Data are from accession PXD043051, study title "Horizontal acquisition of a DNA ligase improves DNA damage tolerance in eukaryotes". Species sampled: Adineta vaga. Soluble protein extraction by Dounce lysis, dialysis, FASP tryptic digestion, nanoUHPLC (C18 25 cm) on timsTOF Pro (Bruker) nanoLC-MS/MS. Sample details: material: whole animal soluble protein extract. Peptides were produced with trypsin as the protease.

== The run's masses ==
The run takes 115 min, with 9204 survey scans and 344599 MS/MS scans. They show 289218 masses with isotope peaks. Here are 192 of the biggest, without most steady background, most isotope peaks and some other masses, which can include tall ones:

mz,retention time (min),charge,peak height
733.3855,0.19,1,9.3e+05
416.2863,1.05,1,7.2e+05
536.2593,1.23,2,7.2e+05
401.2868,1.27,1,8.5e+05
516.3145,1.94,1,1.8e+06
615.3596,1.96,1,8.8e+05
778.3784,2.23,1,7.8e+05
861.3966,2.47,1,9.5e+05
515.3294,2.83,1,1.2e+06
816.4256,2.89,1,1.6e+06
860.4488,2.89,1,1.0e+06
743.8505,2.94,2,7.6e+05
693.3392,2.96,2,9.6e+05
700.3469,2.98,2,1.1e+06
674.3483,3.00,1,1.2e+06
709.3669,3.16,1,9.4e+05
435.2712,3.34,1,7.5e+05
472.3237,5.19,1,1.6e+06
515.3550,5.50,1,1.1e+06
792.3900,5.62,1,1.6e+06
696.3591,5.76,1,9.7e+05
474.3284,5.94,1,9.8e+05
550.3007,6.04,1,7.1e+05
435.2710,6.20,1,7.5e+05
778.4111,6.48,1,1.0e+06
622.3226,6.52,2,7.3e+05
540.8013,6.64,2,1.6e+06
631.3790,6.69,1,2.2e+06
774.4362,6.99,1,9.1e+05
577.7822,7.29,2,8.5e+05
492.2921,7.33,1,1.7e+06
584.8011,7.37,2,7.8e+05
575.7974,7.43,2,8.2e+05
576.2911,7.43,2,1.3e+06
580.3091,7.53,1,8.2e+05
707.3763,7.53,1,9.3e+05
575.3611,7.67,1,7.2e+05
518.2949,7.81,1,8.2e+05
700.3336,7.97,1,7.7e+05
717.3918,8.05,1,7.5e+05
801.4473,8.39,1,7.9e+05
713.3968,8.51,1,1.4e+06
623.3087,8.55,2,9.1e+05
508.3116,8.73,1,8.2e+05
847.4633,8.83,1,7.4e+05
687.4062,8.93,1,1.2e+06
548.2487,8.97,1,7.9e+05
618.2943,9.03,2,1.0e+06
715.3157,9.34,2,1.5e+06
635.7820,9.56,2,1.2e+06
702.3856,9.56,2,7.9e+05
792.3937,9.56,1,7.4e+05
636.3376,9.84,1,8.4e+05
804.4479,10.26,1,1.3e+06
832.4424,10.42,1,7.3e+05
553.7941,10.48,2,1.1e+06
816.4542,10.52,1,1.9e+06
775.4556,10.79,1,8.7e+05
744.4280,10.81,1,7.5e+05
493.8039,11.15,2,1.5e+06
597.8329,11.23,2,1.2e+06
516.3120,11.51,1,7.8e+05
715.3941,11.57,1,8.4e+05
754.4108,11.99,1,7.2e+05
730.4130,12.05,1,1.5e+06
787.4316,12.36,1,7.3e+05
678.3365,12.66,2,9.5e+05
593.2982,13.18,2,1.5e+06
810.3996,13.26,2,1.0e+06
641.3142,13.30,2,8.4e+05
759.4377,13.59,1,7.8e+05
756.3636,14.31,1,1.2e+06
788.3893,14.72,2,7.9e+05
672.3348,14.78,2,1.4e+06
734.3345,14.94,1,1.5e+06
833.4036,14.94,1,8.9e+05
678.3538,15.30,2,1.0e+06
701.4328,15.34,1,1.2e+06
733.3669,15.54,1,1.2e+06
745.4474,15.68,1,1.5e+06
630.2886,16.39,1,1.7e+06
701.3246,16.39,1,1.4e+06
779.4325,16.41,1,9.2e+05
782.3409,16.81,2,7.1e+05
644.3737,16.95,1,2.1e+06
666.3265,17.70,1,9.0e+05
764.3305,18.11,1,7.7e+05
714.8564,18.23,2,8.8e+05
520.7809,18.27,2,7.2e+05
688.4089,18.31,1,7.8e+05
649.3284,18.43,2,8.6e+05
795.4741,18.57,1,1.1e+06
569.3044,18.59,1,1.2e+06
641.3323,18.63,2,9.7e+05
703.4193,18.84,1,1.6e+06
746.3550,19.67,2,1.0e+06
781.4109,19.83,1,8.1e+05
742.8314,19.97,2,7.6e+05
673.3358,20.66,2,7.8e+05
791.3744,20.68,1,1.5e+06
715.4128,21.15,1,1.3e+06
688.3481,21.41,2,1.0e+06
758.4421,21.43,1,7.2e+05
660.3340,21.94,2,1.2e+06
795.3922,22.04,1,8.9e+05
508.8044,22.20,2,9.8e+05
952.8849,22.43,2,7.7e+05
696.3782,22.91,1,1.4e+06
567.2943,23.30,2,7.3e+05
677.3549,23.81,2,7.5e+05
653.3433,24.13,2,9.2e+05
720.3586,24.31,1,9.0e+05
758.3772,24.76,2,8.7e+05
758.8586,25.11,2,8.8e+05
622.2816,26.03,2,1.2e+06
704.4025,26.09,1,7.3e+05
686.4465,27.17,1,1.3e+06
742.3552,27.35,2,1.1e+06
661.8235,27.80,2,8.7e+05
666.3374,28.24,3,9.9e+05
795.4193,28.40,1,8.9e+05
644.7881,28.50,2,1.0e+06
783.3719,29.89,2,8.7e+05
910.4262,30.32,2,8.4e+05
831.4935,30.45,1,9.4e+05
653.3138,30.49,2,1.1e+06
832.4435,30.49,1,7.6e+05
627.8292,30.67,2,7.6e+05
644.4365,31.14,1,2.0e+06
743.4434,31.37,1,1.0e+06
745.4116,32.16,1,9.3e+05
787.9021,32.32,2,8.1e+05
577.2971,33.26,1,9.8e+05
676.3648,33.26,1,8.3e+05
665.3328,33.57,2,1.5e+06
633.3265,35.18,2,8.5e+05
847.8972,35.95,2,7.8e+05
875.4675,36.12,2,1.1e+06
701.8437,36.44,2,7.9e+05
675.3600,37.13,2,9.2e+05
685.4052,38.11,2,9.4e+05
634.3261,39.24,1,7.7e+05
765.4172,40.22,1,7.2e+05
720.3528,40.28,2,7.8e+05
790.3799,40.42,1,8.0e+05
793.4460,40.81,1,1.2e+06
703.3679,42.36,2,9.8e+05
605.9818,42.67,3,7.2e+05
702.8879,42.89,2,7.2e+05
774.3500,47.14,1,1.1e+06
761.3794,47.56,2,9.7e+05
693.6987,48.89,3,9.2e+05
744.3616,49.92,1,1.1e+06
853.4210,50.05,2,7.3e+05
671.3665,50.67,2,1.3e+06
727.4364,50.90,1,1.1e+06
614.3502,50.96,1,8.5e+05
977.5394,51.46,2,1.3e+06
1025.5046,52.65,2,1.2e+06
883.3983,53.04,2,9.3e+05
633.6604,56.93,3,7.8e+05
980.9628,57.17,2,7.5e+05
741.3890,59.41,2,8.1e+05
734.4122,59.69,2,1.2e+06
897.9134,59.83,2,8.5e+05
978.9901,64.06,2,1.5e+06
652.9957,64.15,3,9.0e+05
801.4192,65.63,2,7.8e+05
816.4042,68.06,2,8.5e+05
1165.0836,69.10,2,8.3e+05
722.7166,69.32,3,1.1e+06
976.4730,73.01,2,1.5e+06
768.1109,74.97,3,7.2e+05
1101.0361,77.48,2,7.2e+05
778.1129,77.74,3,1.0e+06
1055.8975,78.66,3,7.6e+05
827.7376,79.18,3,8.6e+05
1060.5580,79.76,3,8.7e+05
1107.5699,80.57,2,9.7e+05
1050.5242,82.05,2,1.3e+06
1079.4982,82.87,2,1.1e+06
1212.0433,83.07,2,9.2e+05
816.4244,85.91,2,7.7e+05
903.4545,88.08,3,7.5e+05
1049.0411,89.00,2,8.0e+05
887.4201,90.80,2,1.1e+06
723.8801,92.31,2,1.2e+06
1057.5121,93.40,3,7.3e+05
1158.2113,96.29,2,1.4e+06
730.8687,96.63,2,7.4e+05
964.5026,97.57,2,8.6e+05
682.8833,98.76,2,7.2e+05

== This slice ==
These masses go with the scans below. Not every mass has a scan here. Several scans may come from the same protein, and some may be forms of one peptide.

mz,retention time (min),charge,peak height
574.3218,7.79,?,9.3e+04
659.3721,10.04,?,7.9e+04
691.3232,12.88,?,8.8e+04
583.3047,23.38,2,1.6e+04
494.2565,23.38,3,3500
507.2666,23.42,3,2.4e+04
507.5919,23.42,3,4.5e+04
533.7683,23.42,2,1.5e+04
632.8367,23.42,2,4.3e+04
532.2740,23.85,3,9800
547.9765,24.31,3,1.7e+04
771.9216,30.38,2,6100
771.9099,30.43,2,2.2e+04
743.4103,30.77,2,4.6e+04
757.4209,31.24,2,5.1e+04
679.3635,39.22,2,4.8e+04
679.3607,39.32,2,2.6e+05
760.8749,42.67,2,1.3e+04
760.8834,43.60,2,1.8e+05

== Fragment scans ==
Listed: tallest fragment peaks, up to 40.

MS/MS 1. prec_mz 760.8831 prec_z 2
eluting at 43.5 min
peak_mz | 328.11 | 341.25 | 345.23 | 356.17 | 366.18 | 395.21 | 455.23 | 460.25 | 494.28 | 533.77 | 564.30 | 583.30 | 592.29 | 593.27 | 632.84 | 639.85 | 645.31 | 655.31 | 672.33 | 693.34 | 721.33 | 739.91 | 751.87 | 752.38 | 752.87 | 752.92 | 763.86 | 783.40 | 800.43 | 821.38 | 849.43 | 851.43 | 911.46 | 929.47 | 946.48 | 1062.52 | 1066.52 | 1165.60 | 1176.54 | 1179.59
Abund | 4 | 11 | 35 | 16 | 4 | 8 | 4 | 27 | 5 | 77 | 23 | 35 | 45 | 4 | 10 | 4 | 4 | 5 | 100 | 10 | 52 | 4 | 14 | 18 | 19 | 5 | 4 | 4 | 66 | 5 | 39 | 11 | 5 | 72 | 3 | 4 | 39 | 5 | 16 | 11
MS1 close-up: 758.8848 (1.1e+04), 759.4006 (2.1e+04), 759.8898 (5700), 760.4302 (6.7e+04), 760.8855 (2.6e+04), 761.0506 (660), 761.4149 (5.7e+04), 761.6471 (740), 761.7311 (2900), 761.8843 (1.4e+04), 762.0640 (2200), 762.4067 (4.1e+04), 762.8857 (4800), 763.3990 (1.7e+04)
Fragment assignments:
* 345.23 = y3 +LGR
* 460.25 = y4 +D
* 672.33 = y6 +PD
* 800.43 = y7 +K
* 929.47 = y8 +E
* 1066.52 = y9 +H
* 533.77 = y9²⁺
* 1165.60 = y10 +V
* 583.30 = y10²⁺
* 632.84 = y11²⁺ +V
* 356.17 = b3 +C[+39.9949]LV
* 455.23 = b4 +V
* 592.29 = b5 +H
* 721.33 = b6 +E
* 849.43 = b7 +K
* 946.48 = b8 +P
* 1176.54 = b10 +DD
* 645.31 = b11²⁺ +L
* 655.31 = y6-NH3
* 783.40 = y7-NH3
* 911.46 = y8-H2O
* 564.30 = a5
* 693.34 = a6
* 751.87 = precursor-H2O²⁺
* 752.38 = precursor-NH3²⁺
* 328.11 = int(PDD)
* 366.18 = int(VHE)
* 395.21 = int(HEK)
* 752.87 = precursor-NH3²⁺ isotope
Ranking:
* C[+39.9949]LVVHEKPDDLGR, favoured

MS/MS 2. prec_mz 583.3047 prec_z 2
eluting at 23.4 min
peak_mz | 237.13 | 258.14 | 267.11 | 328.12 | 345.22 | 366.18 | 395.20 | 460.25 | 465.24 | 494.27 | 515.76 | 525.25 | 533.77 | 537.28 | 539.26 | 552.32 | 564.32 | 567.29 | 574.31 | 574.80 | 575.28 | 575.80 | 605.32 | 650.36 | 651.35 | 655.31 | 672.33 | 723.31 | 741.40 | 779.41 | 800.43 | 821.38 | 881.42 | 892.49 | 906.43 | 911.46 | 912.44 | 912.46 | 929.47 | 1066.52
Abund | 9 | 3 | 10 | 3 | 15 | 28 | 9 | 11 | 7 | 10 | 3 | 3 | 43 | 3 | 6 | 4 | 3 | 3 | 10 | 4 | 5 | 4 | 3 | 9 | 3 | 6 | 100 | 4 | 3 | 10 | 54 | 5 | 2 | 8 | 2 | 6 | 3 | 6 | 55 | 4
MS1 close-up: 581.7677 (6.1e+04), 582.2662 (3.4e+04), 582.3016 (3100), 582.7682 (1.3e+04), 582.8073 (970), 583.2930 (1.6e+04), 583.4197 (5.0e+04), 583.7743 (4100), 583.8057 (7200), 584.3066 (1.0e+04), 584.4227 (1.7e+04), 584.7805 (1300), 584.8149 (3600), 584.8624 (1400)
Fragment assignments:
* 345.22 = y3 +LGR
* 460.25 = y4 +D
* 575.28 = y5 +D
* 672.33 = y6 +P
* 800.43 = y7 +K
* 929.47 = y8 +E
* 465.24 = y8²⁺
* 1066.52 = y9 +H
* 533.77 = y9²⁺
* 237.13 = b2 +VH
* 366.18 = b3 +E
* 494.27 = b4 +K
* 821.38 = b7 +PDD
* 655.31 = y6-NH3
* 911.46 = y8-H2O
* 912.44 = y8-NH3
* 525.25 = y9-NH3²⁺
* 258.14 = int(EK)
* 267.11 = int(HE)
* 328.12 = int(PDD)
* 395.20 = int(HEK)
* 912.46 = y8-H2O isotope
Ranking:
* VHEKPDDLGR, secure

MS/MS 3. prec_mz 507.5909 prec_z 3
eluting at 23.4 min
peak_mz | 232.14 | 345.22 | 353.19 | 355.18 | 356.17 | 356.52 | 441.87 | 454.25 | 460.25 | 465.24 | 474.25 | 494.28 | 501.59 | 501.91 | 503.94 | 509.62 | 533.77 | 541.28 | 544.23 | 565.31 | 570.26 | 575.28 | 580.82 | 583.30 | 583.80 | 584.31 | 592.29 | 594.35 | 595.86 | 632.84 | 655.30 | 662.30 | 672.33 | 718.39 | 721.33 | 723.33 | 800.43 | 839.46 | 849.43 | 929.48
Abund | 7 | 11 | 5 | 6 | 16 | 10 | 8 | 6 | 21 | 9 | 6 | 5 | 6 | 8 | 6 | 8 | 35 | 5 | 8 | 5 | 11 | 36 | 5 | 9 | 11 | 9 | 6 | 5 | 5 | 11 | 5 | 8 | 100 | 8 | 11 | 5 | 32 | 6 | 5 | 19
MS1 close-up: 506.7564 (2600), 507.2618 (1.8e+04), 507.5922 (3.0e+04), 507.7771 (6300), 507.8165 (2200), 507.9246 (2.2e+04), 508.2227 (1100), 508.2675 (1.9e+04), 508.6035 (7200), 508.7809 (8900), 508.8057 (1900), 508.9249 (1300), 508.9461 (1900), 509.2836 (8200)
Compared with scan 2, the neutral mass is about 355.16 Da heavier. Shared peaks include that scan's y3, y4, y5, y6, y7, y8, y8²⁺ and y9²⁺. Moved by the same mass: that scan's b2 to 592.29 (b5 here), b3 to 721.33 (b6 here), b4 to 849.43 (b7 here).
Fragment assignments:
* 232.14 = y2 +GR
* 345.22 = y3 +L
* 460.25 = y4 +D
* 575.28 = y5 +D
* 672.33 = y6 +P
* 800.43 = y7 +K
* 929.48 = y8 +E
* 465.24 = y8²⁺
* 533.77 = y9²⁺ +H
* 583.30 = y10²⁺ +V
* 632.84 = y11²⁺ +V
* 592.29 = b5
* 721.33 = b6 +E
* 849.43 = b7 +K
* 655.30 = y6-NH3
* 501.59 = precursor-H2O³⁺
* 501.91 = precursor-NH3³⁺
* 494.28 = int(VHEK)
* 583.80 = y10²⁺ isotope
Ranking:
* C[+39.9949]LVVHEKPDDLGR, favoured

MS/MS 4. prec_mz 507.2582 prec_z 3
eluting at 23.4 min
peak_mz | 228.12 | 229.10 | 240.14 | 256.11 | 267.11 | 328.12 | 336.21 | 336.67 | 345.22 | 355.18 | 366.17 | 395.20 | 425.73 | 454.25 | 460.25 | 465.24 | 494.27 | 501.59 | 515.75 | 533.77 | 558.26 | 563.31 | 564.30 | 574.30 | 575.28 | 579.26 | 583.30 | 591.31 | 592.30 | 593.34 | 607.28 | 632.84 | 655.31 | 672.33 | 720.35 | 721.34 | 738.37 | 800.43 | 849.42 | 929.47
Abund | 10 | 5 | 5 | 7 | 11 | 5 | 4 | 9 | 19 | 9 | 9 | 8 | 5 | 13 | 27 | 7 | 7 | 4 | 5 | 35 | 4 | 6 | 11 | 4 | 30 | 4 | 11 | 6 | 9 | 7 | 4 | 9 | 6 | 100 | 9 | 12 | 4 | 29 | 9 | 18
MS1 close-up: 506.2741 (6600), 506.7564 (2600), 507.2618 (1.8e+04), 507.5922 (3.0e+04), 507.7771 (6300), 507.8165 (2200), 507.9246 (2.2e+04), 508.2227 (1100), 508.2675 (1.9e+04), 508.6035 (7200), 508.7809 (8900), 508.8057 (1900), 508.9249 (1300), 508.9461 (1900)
Fragment assignments: none
Ranking: no confident match

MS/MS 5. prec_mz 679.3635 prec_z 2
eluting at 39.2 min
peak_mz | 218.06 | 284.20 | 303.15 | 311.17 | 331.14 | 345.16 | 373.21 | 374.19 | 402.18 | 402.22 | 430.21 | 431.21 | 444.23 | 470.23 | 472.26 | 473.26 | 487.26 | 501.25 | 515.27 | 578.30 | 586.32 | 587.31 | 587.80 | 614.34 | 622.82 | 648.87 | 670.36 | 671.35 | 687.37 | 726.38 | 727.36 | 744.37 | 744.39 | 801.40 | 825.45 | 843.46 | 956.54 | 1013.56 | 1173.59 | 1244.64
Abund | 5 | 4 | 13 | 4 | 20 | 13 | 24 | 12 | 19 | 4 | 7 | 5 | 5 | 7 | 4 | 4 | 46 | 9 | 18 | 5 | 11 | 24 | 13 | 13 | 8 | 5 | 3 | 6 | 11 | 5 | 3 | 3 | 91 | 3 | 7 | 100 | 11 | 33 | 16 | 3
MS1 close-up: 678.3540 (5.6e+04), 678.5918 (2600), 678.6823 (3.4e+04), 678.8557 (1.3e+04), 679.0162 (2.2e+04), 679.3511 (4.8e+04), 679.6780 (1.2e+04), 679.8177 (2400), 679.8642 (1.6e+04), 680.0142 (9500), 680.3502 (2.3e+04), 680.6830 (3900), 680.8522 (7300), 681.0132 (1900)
Fragment assignments:
* 373.21 = y3 +PEK
* 586.32 = y5 +VN
* 687.37 = y6 +T
* 744.39 = y7 +G
* 843.46 = y8 +V
* 956.54 = y9 +I
* 1013.56 = y10 +G
* 1173.59 = y11 +C[+57.0215]
* 587.31 = y11²⁺
* 1244.64 = y12 +A
* 622.82 = y12²⁺
* 345.16 = b3 +LAC[+57.0215]
* 402.18 = b4 +G
* 515.27 = b5 +I
* 614.34 = b6 +V
* 671.35 = b7 +G
* 470.23 = y4-NH3
* 726.38 = y7-H2O
* 727.36 = y7-NH3
* 825.45 = y8-H2O
* 578.30 = y11-H2O²⁺
* 374.19 = a4
* 670.36 = precursor-H2O²⁺
* 218.06 = int(C[+57.0215]G)
* 311.17 = int(VNP)
* 331.14 = int(C[+57.0215]GI)
* 430.21 = int(C[+57.0215]GIV)
Ranking:
* LAC[+57.0215]GIVGTVNPEK, secure

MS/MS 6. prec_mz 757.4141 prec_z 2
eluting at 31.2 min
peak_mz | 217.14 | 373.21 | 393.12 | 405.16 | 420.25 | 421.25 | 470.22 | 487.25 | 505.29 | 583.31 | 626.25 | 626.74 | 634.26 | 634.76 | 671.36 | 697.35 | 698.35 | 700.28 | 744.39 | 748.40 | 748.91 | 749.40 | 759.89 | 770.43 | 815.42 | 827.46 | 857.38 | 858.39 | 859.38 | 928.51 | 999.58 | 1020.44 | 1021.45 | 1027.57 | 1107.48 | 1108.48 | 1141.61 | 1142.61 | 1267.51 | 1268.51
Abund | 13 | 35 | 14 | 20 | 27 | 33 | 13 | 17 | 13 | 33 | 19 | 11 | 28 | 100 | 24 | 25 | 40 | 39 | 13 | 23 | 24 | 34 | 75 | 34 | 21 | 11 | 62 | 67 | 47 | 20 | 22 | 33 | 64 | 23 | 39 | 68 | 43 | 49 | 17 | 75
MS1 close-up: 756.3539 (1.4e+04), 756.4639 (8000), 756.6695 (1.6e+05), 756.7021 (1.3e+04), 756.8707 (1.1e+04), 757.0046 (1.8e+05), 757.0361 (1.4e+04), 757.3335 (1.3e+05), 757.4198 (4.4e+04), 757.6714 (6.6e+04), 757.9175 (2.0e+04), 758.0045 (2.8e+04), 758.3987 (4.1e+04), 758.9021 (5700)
Against scan 5, the neutral mass is about 156.10 Da heavier. The peaks in common include that scan's y3 and y7. Shifted by that mass: scan 5's b5 to 671.36 (b6 here), b6 to 770.43 (b7 here), b7 to 827.46 (b8 here).
Fragment assignments:
* 373.21 = y3 +PEK
* 487.25 = y4 +N
* 744.39 = y7 +GTV
* 671.36 = b6
* 770.43 = b7 +V
* 827.46 = b8 +G
* 928.51 = b9 +T
* 1027.57 = b10 +V
* 1141.61 = b11 +N
* 470.22 = y4-NH3
* 505.29 = b10-H2O²⁺
* 999.58 = a10
* 748.40 = precursor-H2O²⁺
* 748.91 = precursor-NH3²⁺
* 749.40 = precursor-NH3²⁺ isotope
* 1142.61 = b11 isotope
Ranking:
* RLAC[+57.0215]GIVGTVNPEK, probable

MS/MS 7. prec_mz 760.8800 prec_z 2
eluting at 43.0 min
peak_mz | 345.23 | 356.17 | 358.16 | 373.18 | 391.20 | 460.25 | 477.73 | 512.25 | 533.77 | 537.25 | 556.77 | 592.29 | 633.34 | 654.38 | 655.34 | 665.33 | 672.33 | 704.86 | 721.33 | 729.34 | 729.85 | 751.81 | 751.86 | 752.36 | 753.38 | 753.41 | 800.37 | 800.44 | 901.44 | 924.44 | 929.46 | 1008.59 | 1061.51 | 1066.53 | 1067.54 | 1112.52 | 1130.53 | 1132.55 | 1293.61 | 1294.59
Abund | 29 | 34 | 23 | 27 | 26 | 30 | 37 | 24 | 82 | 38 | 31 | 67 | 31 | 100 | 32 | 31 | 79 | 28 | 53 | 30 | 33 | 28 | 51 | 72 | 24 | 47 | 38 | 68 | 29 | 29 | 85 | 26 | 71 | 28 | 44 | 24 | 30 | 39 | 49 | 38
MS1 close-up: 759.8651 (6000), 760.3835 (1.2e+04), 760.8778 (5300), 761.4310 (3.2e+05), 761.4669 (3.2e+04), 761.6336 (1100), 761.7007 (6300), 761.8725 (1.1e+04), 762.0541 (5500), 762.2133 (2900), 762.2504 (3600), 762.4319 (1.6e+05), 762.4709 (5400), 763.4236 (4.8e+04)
Compared with scan 2, the neutral mass is about 355.15 Da heavier. The peaks in common include that scan's y3, y4, y6, y7, y8, y9 and y9²⁺. Moved by the same mass: scan 2's b2 to 592.29 (b5 here), b3 to 721.33 (b6 here).
Fragment assignments:
* 345.23 = y3 +LGR
* 460.25 = y4 +D
* 672.33 = y6 +PD
* 800.44 = y7 +K
* 929.46 = y8 +E
* 1066.53 = y9 +H
* 533.77 = y9²⁺
* 356.17 = b3 +C[+39.9949]LV
* 592.29 = b5 +VH
* 721.33 = b6 +E
* 1061.51 = b9 +KPD
* 752.36 = precursor-NH3²⁺
Ranking:
* C[+39.9949]LVVHEKPDDLGR, favoured

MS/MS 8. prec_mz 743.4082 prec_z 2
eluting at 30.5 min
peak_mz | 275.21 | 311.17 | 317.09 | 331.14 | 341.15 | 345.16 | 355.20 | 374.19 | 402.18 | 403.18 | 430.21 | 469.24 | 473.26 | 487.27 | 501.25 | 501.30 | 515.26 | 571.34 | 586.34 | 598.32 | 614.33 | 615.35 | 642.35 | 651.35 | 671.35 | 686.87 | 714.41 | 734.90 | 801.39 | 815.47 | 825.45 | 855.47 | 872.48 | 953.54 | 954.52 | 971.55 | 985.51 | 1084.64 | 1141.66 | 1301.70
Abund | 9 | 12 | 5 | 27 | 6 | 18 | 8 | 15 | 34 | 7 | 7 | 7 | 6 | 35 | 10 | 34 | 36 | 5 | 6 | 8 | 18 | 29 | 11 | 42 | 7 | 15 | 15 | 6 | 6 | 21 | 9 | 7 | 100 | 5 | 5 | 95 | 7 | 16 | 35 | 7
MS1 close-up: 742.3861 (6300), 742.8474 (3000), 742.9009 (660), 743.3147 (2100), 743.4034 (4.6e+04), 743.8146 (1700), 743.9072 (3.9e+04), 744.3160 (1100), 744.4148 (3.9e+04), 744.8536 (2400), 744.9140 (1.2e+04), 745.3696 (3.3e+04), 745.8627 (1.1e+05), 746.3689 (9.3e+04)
Against scan 5, this peptide measures about 128.09 Da heavier. The peaks in common include scan 5's b3, b4, b5, b6 and b7. Moved by the same mass: scan 5's y3 to 501.30 (y4 here), y5 to 714.41 (y6 here), y6 to 815.47 (y7 here), y7 to 872.48 (y8 here), y8 to 971.55 (y9 here).
Fragment assignments:
* 275.21 = y2 +KK
* 501.30 = y4 +PE
* 615.35 = y5 +N
* 714.41 = y6 +V
* 815.47 = y7 +T
* 872.48 = y8 +G
* 971.55 = y9 +V
* 1084.64 = y10 +I
* 1141.66 = y11 +G
* 571.34 = y11²⁺
* 1301.70 = y12 +C[+57.0215]
* 651.35 = y12²⁺
* 686.87 = y13²⁺ +A
* 345.16 = b3 +LAC[+57.0215]
* 402.18 = b4 +G
* 515.26 = b5 +I
* 614.33 = b6 +V
* 671.35 = b7 +G
* 985.51 = b10 +TVN
* 598.32 = y5-NH3
* 953.54 = y9-H2O
* 954.52 = y9-NH3
* 642.35 = y12-H2O²⁺
* 374.19 = a4
* 487.27 = a5
* 586.34 = a6
* 734.90 = precursor-NH3²⁺
* 311.17 = int(VNP)
* 331.14 = int(C[+57.0215]GI)
* 341.15 = int(NPE)
* 355.20 = int(PEK)
* 430.21 = int(C[+57.0215]GIV)
* 469.24 = int(NPEK)
Ranking:
* LAC[+57.0215]GIVGTVNPEKK, secure

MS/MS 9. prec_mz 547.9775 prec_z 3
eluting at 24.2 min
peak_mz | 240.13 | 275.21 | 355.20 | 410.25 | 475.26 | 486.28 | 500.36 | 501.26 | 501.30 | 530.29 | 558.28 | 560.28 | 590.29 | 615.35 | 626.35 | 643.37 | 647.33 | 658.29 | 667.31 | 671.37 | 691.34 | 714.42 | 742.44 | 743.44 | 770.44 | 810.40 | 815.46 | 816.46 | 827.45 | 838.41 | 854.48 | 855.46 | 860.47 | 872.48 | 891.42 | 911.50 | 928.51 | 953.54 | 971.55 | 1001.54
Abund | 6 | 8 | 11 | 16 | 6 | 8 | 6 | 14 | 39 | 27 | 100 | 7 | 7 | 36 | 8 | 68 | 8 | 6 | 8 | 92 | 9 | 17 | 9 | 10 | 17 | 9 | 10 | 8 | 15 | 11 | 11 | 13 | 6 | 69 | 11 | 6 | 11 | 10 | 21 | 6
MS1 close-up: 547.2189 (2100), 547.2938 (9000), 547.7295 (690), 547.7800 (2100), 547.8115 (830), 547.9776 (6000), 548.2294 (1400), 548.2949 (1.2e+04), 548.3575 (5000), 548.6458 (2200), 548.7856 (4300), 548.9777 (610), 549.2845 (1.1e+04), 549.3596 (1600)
Compared with scan 6, this peptide measures about 128.10 Da heavier. Recurring here: scan 6's b6, b7, b8 and b9. Moved by the same mass: that scan's y3 to 501.30 (y4 here), y4 to 615.35 (y5 here), y7 to 872.48 (y8 here).
Fragment assignments:
* 275.21 = y2 +KK
* 501.30 = y4 +PE
* 615.35 = y5 +N
* 714.42 = y6 +V
* 815.46 = y7 +T
* 872.48 = y8 +G
* 971.55 = y9 +V
* 486.28 = y9²⁺
* 501.26 = b4
* 558.28 = b5 +G
* 671.37 = b6 +I
* 770.44 = b7 +V
* 827.45 = b8 +G
* 928.51 = b9 +T
* 854.48 = y8-H2O
* 855.46 = y8-NH3
* 953.54 = y9-H2O
* 530.29 = a5
* 643.37 = a6
* 742.44 = a7
* 355.20 = int(PEK)
Ranking:
* RLAC[+57.0215]GIVGTVNPEKK, secure

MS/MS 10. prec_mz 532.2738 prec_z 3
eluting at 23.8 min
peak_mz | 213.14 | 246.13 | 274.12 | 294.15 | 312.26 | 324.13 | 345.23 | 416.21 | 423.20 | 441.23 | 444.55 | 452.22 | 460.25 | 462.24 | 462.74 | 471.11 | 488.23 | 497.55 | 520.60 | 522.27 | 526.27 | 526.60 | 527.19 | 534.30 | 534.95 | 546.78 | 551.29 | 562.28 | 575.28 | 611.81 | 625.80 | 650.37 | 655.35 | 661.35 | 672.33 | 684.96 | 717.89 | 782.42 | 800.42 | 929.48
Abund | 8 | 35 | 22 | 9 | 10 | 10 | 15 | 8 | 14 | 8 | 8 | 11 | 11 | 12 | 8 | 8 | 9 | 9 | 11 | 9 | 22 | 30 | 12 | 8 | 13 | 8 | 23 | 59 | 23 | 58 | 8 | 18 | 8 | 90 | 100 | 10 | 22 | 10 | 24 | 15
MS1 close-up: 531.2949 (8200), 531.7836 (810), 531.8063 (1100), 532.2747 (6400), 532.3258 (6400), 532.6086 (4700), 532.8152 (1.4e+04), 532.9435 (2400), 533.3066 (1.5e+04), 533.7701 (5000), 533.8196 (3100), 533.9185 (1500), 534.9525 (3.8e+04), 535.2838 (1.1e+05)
Compared with scan 2, this peptide measures about 429.20 Da heavier. Recurring here: that scan's y3, y4, y5, y6, y7 and y8.
Fragment assignments:
* 345.23 = y3 +LGR
* 460.25 = y4 +D
* 575.28 = y5 +D
* 672.33 = y6 +P
* 800.42 = y7 +K
* 929.48 = y8 +E
* 562.28 = y9²⁺ +H[+57.0215]
* 611.81 = y10²⁺ +V
* 661.35 = y11²⁺ +V
* 441.23 = y11³⁺
* 717.89 = y12²⁺ +L
* 274.12 = b2 +C[+57.0215]L
* 462.24 = b7²⁺
* 625.80 = b10²⁺ +PDD
* 782.42 = y7-H2O
* 246.13 = a2
* 526.27 = precursor-H2O³⁺
* 526.60 = precursor-NH3³⁺
* 324.13 = int(H[+57.0215]E)
* 423.20 = int(VH[+57.0215]E)
* 452.22 = int(H[+57.0215]EK)
* 522.27 = int(VVH[+57.0215]E)
* 551.29 = int(VH[+57.0215]EK)
Ranking:
* C[+57.0215]LVVH[+57.0215]EKPDDLGR, probable

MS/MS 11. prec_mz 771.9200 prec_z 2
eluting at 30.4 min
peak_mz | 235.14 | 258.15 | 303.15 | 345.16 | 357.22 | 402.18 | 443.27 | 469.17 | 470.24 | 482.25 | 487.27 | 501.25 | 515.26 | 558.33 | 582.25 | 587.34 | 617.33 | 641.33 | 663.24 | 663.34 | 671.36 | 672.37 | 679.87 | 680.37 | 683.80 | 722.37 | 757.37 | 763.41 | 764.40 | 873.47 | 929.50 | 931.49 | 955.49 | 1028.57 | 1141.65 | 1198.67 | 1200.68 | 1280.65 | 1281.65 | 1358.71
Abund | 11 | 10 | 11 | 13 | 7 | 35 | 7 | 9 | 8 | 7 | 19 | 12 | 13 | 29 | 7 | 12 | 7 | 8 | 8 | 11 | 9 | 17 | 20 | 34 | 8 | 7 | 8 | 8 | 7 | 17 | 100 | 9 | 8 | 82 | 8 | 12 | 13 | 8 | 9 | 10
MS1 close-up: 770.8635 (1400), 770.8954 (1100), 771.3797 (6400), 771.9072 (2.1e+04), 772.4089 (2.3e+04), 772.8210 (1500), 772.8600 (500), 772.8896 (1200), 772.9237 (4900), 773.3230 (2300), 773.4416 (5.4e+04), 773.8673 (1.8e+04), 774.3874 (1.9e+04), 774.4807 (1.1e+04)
Relative to scan 8, this peptide measures about 57.02 Da heavier. Recurring here: that scan's b3, b4, b5 and b7. Shifted by that mass: that scan's y4 to 558.33, y5 to 672.37, y8 to 929.50, y9 to 1028.57, y10 to 1141.65.
Fragment assignments:
* 558.33 = y4
* 672.37 = y5 +N
* 929.50 = y8 +GTV
* 1028.57 = y9 +V
* 1141.65 = y10 +I
* 1198.67 = y11 +G
* 1358.71 = y12 +C[+57.0215]
* 679.87 = y12²⁺
* 345.16 = b3 +LAC[+57.0215]
* 402.18 = b4 +G
* 515.26 = b5 +I
* 671.36 = b7 +VG
* 443.27 = y3-H2O
* 487.27 = a5
* 763.41 = precursor-NH3²⁺
* 258.15 = int(VGT)
* 680.37 = y12²⁺ isotope
Ranking:
* LAC[+57.0215]GIVGTVNPEK[+57.0215]K, favoured
* LAC[+57.0215]GIVGTVNPEKK[+57.0215], outside chance
Positional isomers that this scan does not fully resolve.

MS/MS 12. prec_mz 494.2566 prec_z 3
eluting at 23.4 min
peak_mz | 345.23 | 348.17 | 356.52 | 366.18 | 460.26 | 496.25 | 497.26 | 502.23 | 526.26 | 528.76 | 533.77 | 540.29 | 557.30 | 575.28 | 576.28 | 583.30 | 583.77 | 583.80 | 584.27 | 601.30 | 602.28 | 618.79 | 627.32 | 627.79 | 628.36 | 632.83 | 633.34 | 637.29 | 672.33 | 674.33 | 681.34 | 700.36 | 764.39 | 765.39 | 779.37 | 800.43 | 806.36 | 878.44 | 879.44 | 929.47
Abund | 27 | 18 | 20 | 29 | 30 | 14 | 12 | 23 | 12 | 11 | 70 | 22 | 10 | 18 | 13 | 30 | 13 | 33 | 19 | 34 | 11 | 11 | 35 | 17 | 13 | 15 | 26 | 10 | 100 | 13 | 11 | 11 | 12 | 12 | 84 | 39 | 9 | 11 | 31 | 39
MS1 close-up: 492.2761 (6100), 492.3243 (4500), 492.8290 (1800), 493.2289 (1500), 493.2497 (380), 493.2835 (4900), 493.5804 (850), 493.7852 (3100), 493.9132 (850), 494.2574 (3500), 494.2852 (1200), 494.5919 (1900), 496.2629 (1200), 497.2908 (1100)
Relative to scan 10, this peptide measures about 114.05 Da lighter. Recurring here: scan 10's y3, y4, y5, y6, y7 and y8.
Fragment assignments:
* 345.23 = y3 +LGR
* 460.26 = y4 +D
* 575.28 = y5 +D
* 672.33 = y6 +P
* 800.43 = y7 +K
* 929.47 = y8 +E
* 533.77 = y9²⁺ +H
* 583.30 = y10²⁺ +V
* 632.83 = y11²⁺ +V
* 681.34 = b6
* 348.17 = int(VHE-H2O)
* 366.18 = int(VHE)
* 583.80 = y10²⁺ isotope
Ranking:
* CLVVHEKPDDLGR, secure

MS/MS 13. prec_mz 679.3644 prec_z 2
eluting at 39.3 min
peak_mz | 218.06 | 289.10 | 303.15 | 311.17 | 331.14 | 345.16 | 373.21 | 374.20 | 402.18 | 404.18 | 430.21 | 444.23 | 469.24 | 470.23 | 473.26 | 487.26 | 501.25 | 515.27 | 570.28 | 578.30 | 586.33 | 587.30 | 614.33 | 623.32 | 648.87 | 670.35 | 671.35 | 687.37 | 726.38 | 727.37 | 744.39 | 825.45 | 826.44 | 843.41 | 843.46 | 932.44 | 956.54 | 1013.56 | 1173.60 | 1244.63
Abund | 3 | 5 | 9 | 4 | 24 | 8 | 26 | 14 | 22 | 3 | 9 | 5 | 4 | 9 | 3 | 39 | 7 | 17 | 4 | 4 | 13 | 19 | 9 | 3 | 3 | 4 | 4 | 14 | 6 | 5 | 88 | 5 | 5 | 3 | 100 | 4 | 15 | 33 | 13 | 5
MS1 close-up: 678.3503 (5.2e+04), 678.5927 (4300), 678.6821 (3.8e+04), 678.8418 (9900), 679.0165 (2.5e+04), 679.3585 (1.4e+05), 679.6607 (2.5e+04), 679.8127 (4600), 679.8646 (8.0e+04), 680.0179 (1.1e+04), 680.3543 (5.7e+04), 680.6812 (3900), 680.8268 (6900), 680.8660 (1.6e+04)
The same precursor as scan 5 and at about the same time. The peaks in common include scan 5's y6, y7, y8, y9, y10, y11, y11²⁺ and y12.
Fragment assignments:
* 373.21 = y3 +PEK
* 586.33 = y5 +VN
* 687.37 = y6 +T
* 744.39 = y7 +G
* 843.46 = y8 +V
* 956.54 = y9 +I
* 1013.56 = y10 +G
* 1173.60 = y11 +C[+57.0215]
* 587.30 = y11²⁺
* 1244.63 = y12 +A
* 345.16 = b3 +LAC[+57.0215]
* 402.18 = b4 +G
* 515.27 = b5 +I
* 614.33 = b6 +V
* 671.35 = b7 +G
* 469.24 = y4-H2O
* 726.38 = y7-H2O
* 727.37 = y7-NH3
* 825.45 = y8-H2O
* 578.30 = y11-H2O²⁺
* 218.06 = int(C[+57.0215]G)
* 289.10 = int(AC[+57.0215]G)
* 311.17 = int(VNP)
* 331.14 = int(C[+57.0215]GI)
* 430.21 = int(C[+57.0215]GIV)
Ranking:
* LAC[+57.0215]GIVGTVNPEK, secure

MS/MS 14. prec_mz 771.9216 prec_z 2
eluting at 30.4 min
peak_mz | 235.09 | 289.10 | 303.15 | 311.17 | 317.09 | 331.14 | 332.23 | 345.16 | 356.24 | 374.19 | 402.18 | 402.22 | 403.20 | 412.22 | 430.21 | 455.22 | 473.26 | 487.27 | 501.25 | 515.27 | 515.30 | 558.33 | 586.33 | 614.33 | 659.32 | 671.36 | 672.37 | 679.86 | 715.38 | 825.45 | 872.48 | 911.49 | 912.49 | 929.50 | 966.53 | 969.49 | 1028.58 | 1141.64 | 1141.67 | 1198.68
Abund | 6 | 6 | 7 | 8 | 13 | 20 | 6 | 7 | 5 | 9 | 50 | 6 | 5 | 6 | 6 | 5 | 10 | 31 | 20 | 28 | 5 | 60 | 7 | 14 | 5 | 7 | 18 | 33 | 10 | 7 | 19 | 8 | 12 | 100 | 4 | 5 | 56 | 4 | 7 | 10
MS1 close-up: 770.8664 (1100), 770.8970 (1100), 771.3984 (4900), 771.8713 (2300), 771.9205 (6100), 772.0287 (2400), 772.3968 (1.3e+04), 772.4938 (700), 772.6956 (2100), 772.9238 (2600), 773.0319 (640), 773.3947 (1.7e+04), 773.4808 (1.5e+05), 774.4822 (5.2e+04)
Compared with scan 8, the neutral mass is about 57.03 Da heavier. The peaks in common include that scan's b3, b4, b5, b6 and b7. Shifted by that mass: scan 8's y2 to 332.23, y4 to 558.33, y5 to 672.37, y7 to 872.48, y8 to 929.50.
Fragment assignments:
* 332.23 = y2 +K[+57.0215]K
* 558.33 = y4 +PE
* 672.37 = y5 +N
* 872.48 = y7 +TV
* 929.50 = y8 +G
* 1028.58 = y9 +V
* 1141.67 = y10 +I
* 1198.68 = y11 +G
* 679.86 = y12²⁺ +C[+57.0215]
* 715.38 = y13²⁺ +A
* 345.16 = b3 +LAC[+57.0215]
* 402.18 = b4 +G
* 515.27 = b5 +I
* 614.33 = b6 +V
* 671.36 = b7 +G
* 911.49 = y8-H2O
* 912.49 = y8-NH3
* 487.27 = a5
* 289.10 = int(AC[+57.0215]G)
* 311.17 = int(VNP)
* 331.14 = int(C[+57.0215]GI)
* 412.22 = int(PEK[+57.0215])
* 430.21 = int(C[+57.0215]GIV)
Ranking:
* LAC[+57.0215]GIVGTVNPEK[+57.0215]K, favoured
* LAC[+57.0215]GIVGTVNPEKK[+57.0215], outside chance
Positional isomers that this scan does not fully resolve.

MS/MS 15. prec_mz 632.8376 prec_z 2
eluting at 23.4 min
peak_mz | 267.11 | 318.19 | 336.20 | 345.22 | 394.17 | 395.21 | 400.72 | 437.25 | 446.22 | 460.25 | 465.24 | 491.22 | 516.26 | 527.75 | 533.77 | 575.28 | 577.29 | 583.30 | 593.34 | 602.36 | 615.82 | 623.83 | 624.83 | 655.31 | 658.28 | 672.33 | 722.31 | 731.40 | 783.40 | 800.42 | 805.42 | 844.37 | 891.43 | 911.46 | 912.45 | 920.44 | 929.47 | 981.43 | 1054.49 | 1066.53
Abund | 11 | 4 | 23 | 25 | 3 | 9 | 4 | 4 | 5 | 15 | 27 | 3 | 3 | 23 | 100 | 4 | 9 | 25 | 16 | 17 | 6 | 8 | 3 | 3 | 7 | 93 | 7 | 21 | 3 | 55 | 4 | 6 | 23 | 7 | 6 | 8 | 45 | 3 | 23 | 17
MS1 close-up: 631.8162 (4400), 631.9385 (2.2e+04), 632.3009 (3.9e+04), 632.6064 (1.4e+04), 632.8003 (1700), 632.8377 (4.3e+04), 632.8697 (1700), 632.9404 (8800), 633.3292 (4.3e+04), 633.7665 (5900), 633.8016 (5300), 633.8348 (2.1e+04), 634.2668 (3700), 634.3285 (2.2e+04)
Compared with scan 2, the neutral mass is about 99.07 Da heavier. The peaks in common include scan 2's y3, y4, y5, y6, y7, y8, y9 and y9²⁺. Shifted by that mass: that scan's b2 to 336.20 (b3 here), b3 to 465.24 (b4 here), b4 to 593.34 (b5 here), b7 to 920.44 (b8 here).
Fragment assignments:
* 345.22 = y3 +LGR
* 460.25 = y4 +D
* 575.28 = y5 +D
* 672.33 = y6 +P
* 800.42 = y7 +K
* 400.72 = y7²⁺
* 929.47 = y8 +E
* 1066.53 = y9 +H
* 533.77 = y9²⁺
* 583.30 = y10²⁺ +V
* 336.20 = b3 +VVH
* 465.24 = b4 +E
* 593.34 = b5 +K
* 805.42 = b7 +PD
* 920.44 = b8 +D
* 655.31 = y6-NH3
* 783.40 = y7-NH3
* 911.46 = y8-H2O
* 912.45 = y8-NH3
* 318.19 = b3-H2O
* 623.83 = precursor-H2O²⁺
* 267.11 = int(HE)
* 395.21 = int(HEK)
Ranking:
* VVHEKPDDLGR, secure

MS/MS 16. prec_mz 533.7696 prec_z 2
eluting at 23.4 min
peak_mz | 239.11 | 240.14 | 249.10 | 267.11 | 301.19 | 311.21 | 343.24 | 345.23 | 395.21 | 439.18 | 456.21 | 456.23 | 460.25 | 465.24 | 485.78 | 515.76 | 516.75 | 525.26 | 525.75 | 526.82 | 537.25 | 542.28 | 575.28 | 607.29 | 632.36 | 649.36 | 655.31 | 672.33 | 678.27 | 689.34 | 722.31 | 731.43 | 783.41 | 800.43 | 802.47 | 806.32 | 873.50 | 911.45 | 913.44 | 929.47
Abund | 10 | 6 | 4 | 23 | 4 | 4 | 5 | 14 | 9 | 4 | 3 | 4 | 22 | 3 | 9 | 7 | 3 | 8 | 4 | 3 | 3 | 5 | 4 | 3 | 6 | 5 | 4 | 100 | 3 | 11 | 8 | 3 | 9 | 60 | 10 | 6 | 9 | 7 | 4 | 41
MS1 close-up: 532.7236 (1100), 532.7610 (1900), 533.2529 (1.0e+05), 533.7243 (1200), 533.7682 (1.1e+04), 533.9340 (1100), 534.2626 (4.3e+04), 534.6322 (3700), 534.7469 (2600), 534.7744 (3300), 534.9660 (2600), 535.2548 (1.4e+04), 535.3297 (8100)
Compared with scan 2, the neutral mass is about 99.07 Da lighter. Shared peaks include scan 2's y3, y4, y5, y6, y7, y8 and y8²⁺. Shifted by that mass: scan 2's b3 to 267.11 (b2 here), b4 to 395.21 (b3 here), b7 to 722.31 (b6 here).
Fragment assignments:
* 345.23 = y3 +LGR
* 460.25 = y4 +D
* 575.28 = y5 +D
* 672.33 = y6 +P
* 800.43 = y7 +K
* 929.47 = y8 +E
* 465.24 = y8²⁺
* 267.11 = b2 +HE
* 395.21 = b3 +K
* 607.29 = b5 +PD
* 722.31 = b6 +D
* 655.31 = y6-NH3
* 911.45 = y8-H2O
* 456.23 = y8-H2O²⁺
* 249.10 = b2-H2O
* 239.11 = a2
* 456.21 = int(KPDD)
Ranking:
* HEKPDDLGR, secure

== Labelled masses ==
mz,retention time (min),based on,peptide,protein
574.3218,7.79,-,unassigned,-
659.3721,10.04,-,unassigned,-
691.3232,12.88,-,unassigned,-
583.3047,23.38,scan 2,VHEKPDDLGR,Superoxide dismutase [Cu-Zn] (A0A818JKV8)
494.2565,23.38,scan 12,CLVVHEKPDDLGR,Superoxide dismutase [Cu-Zn] (A0A818JKV8)
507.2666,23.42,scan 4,unassigned,-
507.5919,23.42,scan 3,C[+39.9949]LVVHEKPDDLGR (uncertain),"Superoxide dismutase [Cu-Zn] (A0A818JKV8), if the peptide is right"
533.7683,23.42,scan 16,HEKPDDLGR,Superoxide dismutase [Cu-Zn] (A0A818JKV8)
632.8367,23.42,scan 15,VVHEKPDDLGR,Superoxide dismutase [Cu-Zn] (A0A818JKV8)
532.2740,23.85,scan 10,C[+57.0215]LVVH[+57.0215]EKPDDLGR,Superoxide dismutase [Cu-Zn] (A0A818JKV8)
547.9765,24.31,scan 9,RLAC[+57.0215]GIVGTVNPEKK,Superoxide dismutase [Cu-Zn] (A0A818JKV8)
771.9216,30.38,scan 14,LAC[+57.0215]GIVGTVNPEK[+57.0215]K (uncertain),"Superoxide dismutase [Cu-Zn] (A0A818JKV8), if the peptide is right"
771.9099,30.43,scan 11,LAC[+57.0215]GIVGTVNPEK[+57.0215]K (uncertain),"Superoxide dismutase [Cu-Zn] (A0A818JKV8), if the peptide is right"
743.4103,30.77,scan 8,LAC[+57.0215]GIVGTVNPEKK,Superoxide dismutase [Cu-Zn] (A0A818JKV8)
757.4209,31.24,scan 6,RLAC[+57.0215]GIVGTVNPEK,Superoxide dismutase [Cu-Zn] (A0A818JKV8)
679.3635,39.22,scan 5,LAC[+57.0215]GIVGTVNPEK,Superoxide dismutase [Cu-Zn] (A0A818JKV8)
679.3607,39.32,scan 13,LAC[+57.0215]GIVGTVNPEK,Superoxide dismutase [Cu-Zn] (A0A818JKV8)
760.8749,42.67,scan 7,C[+39.9949]LVVHEKPDDLGR (uncertain),"Superoxide dismutase [Cu-Zn] (A0A818JKV8), if the peptide is right"
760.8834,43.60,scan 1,C[+39.9949]LVVHEKPDDLGR (uncertain),"Superoxide dismutase [Cu-Zn] (A0A818JKV8), if the peptide is right"

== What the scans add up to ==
- Scans 2, 5, 6, 8, 9, 10, 12, 13, 15 and 16: 8 peptides of Superoxide dismutase [Cu-Zn] (OXD698_LOCUS3272, A0A818JKV8, Adineta steineri). These scans cover residues 148-160 and 175-189 of its 356 residues. Scans 1, 3, 7, 11 and 14 may belong here too.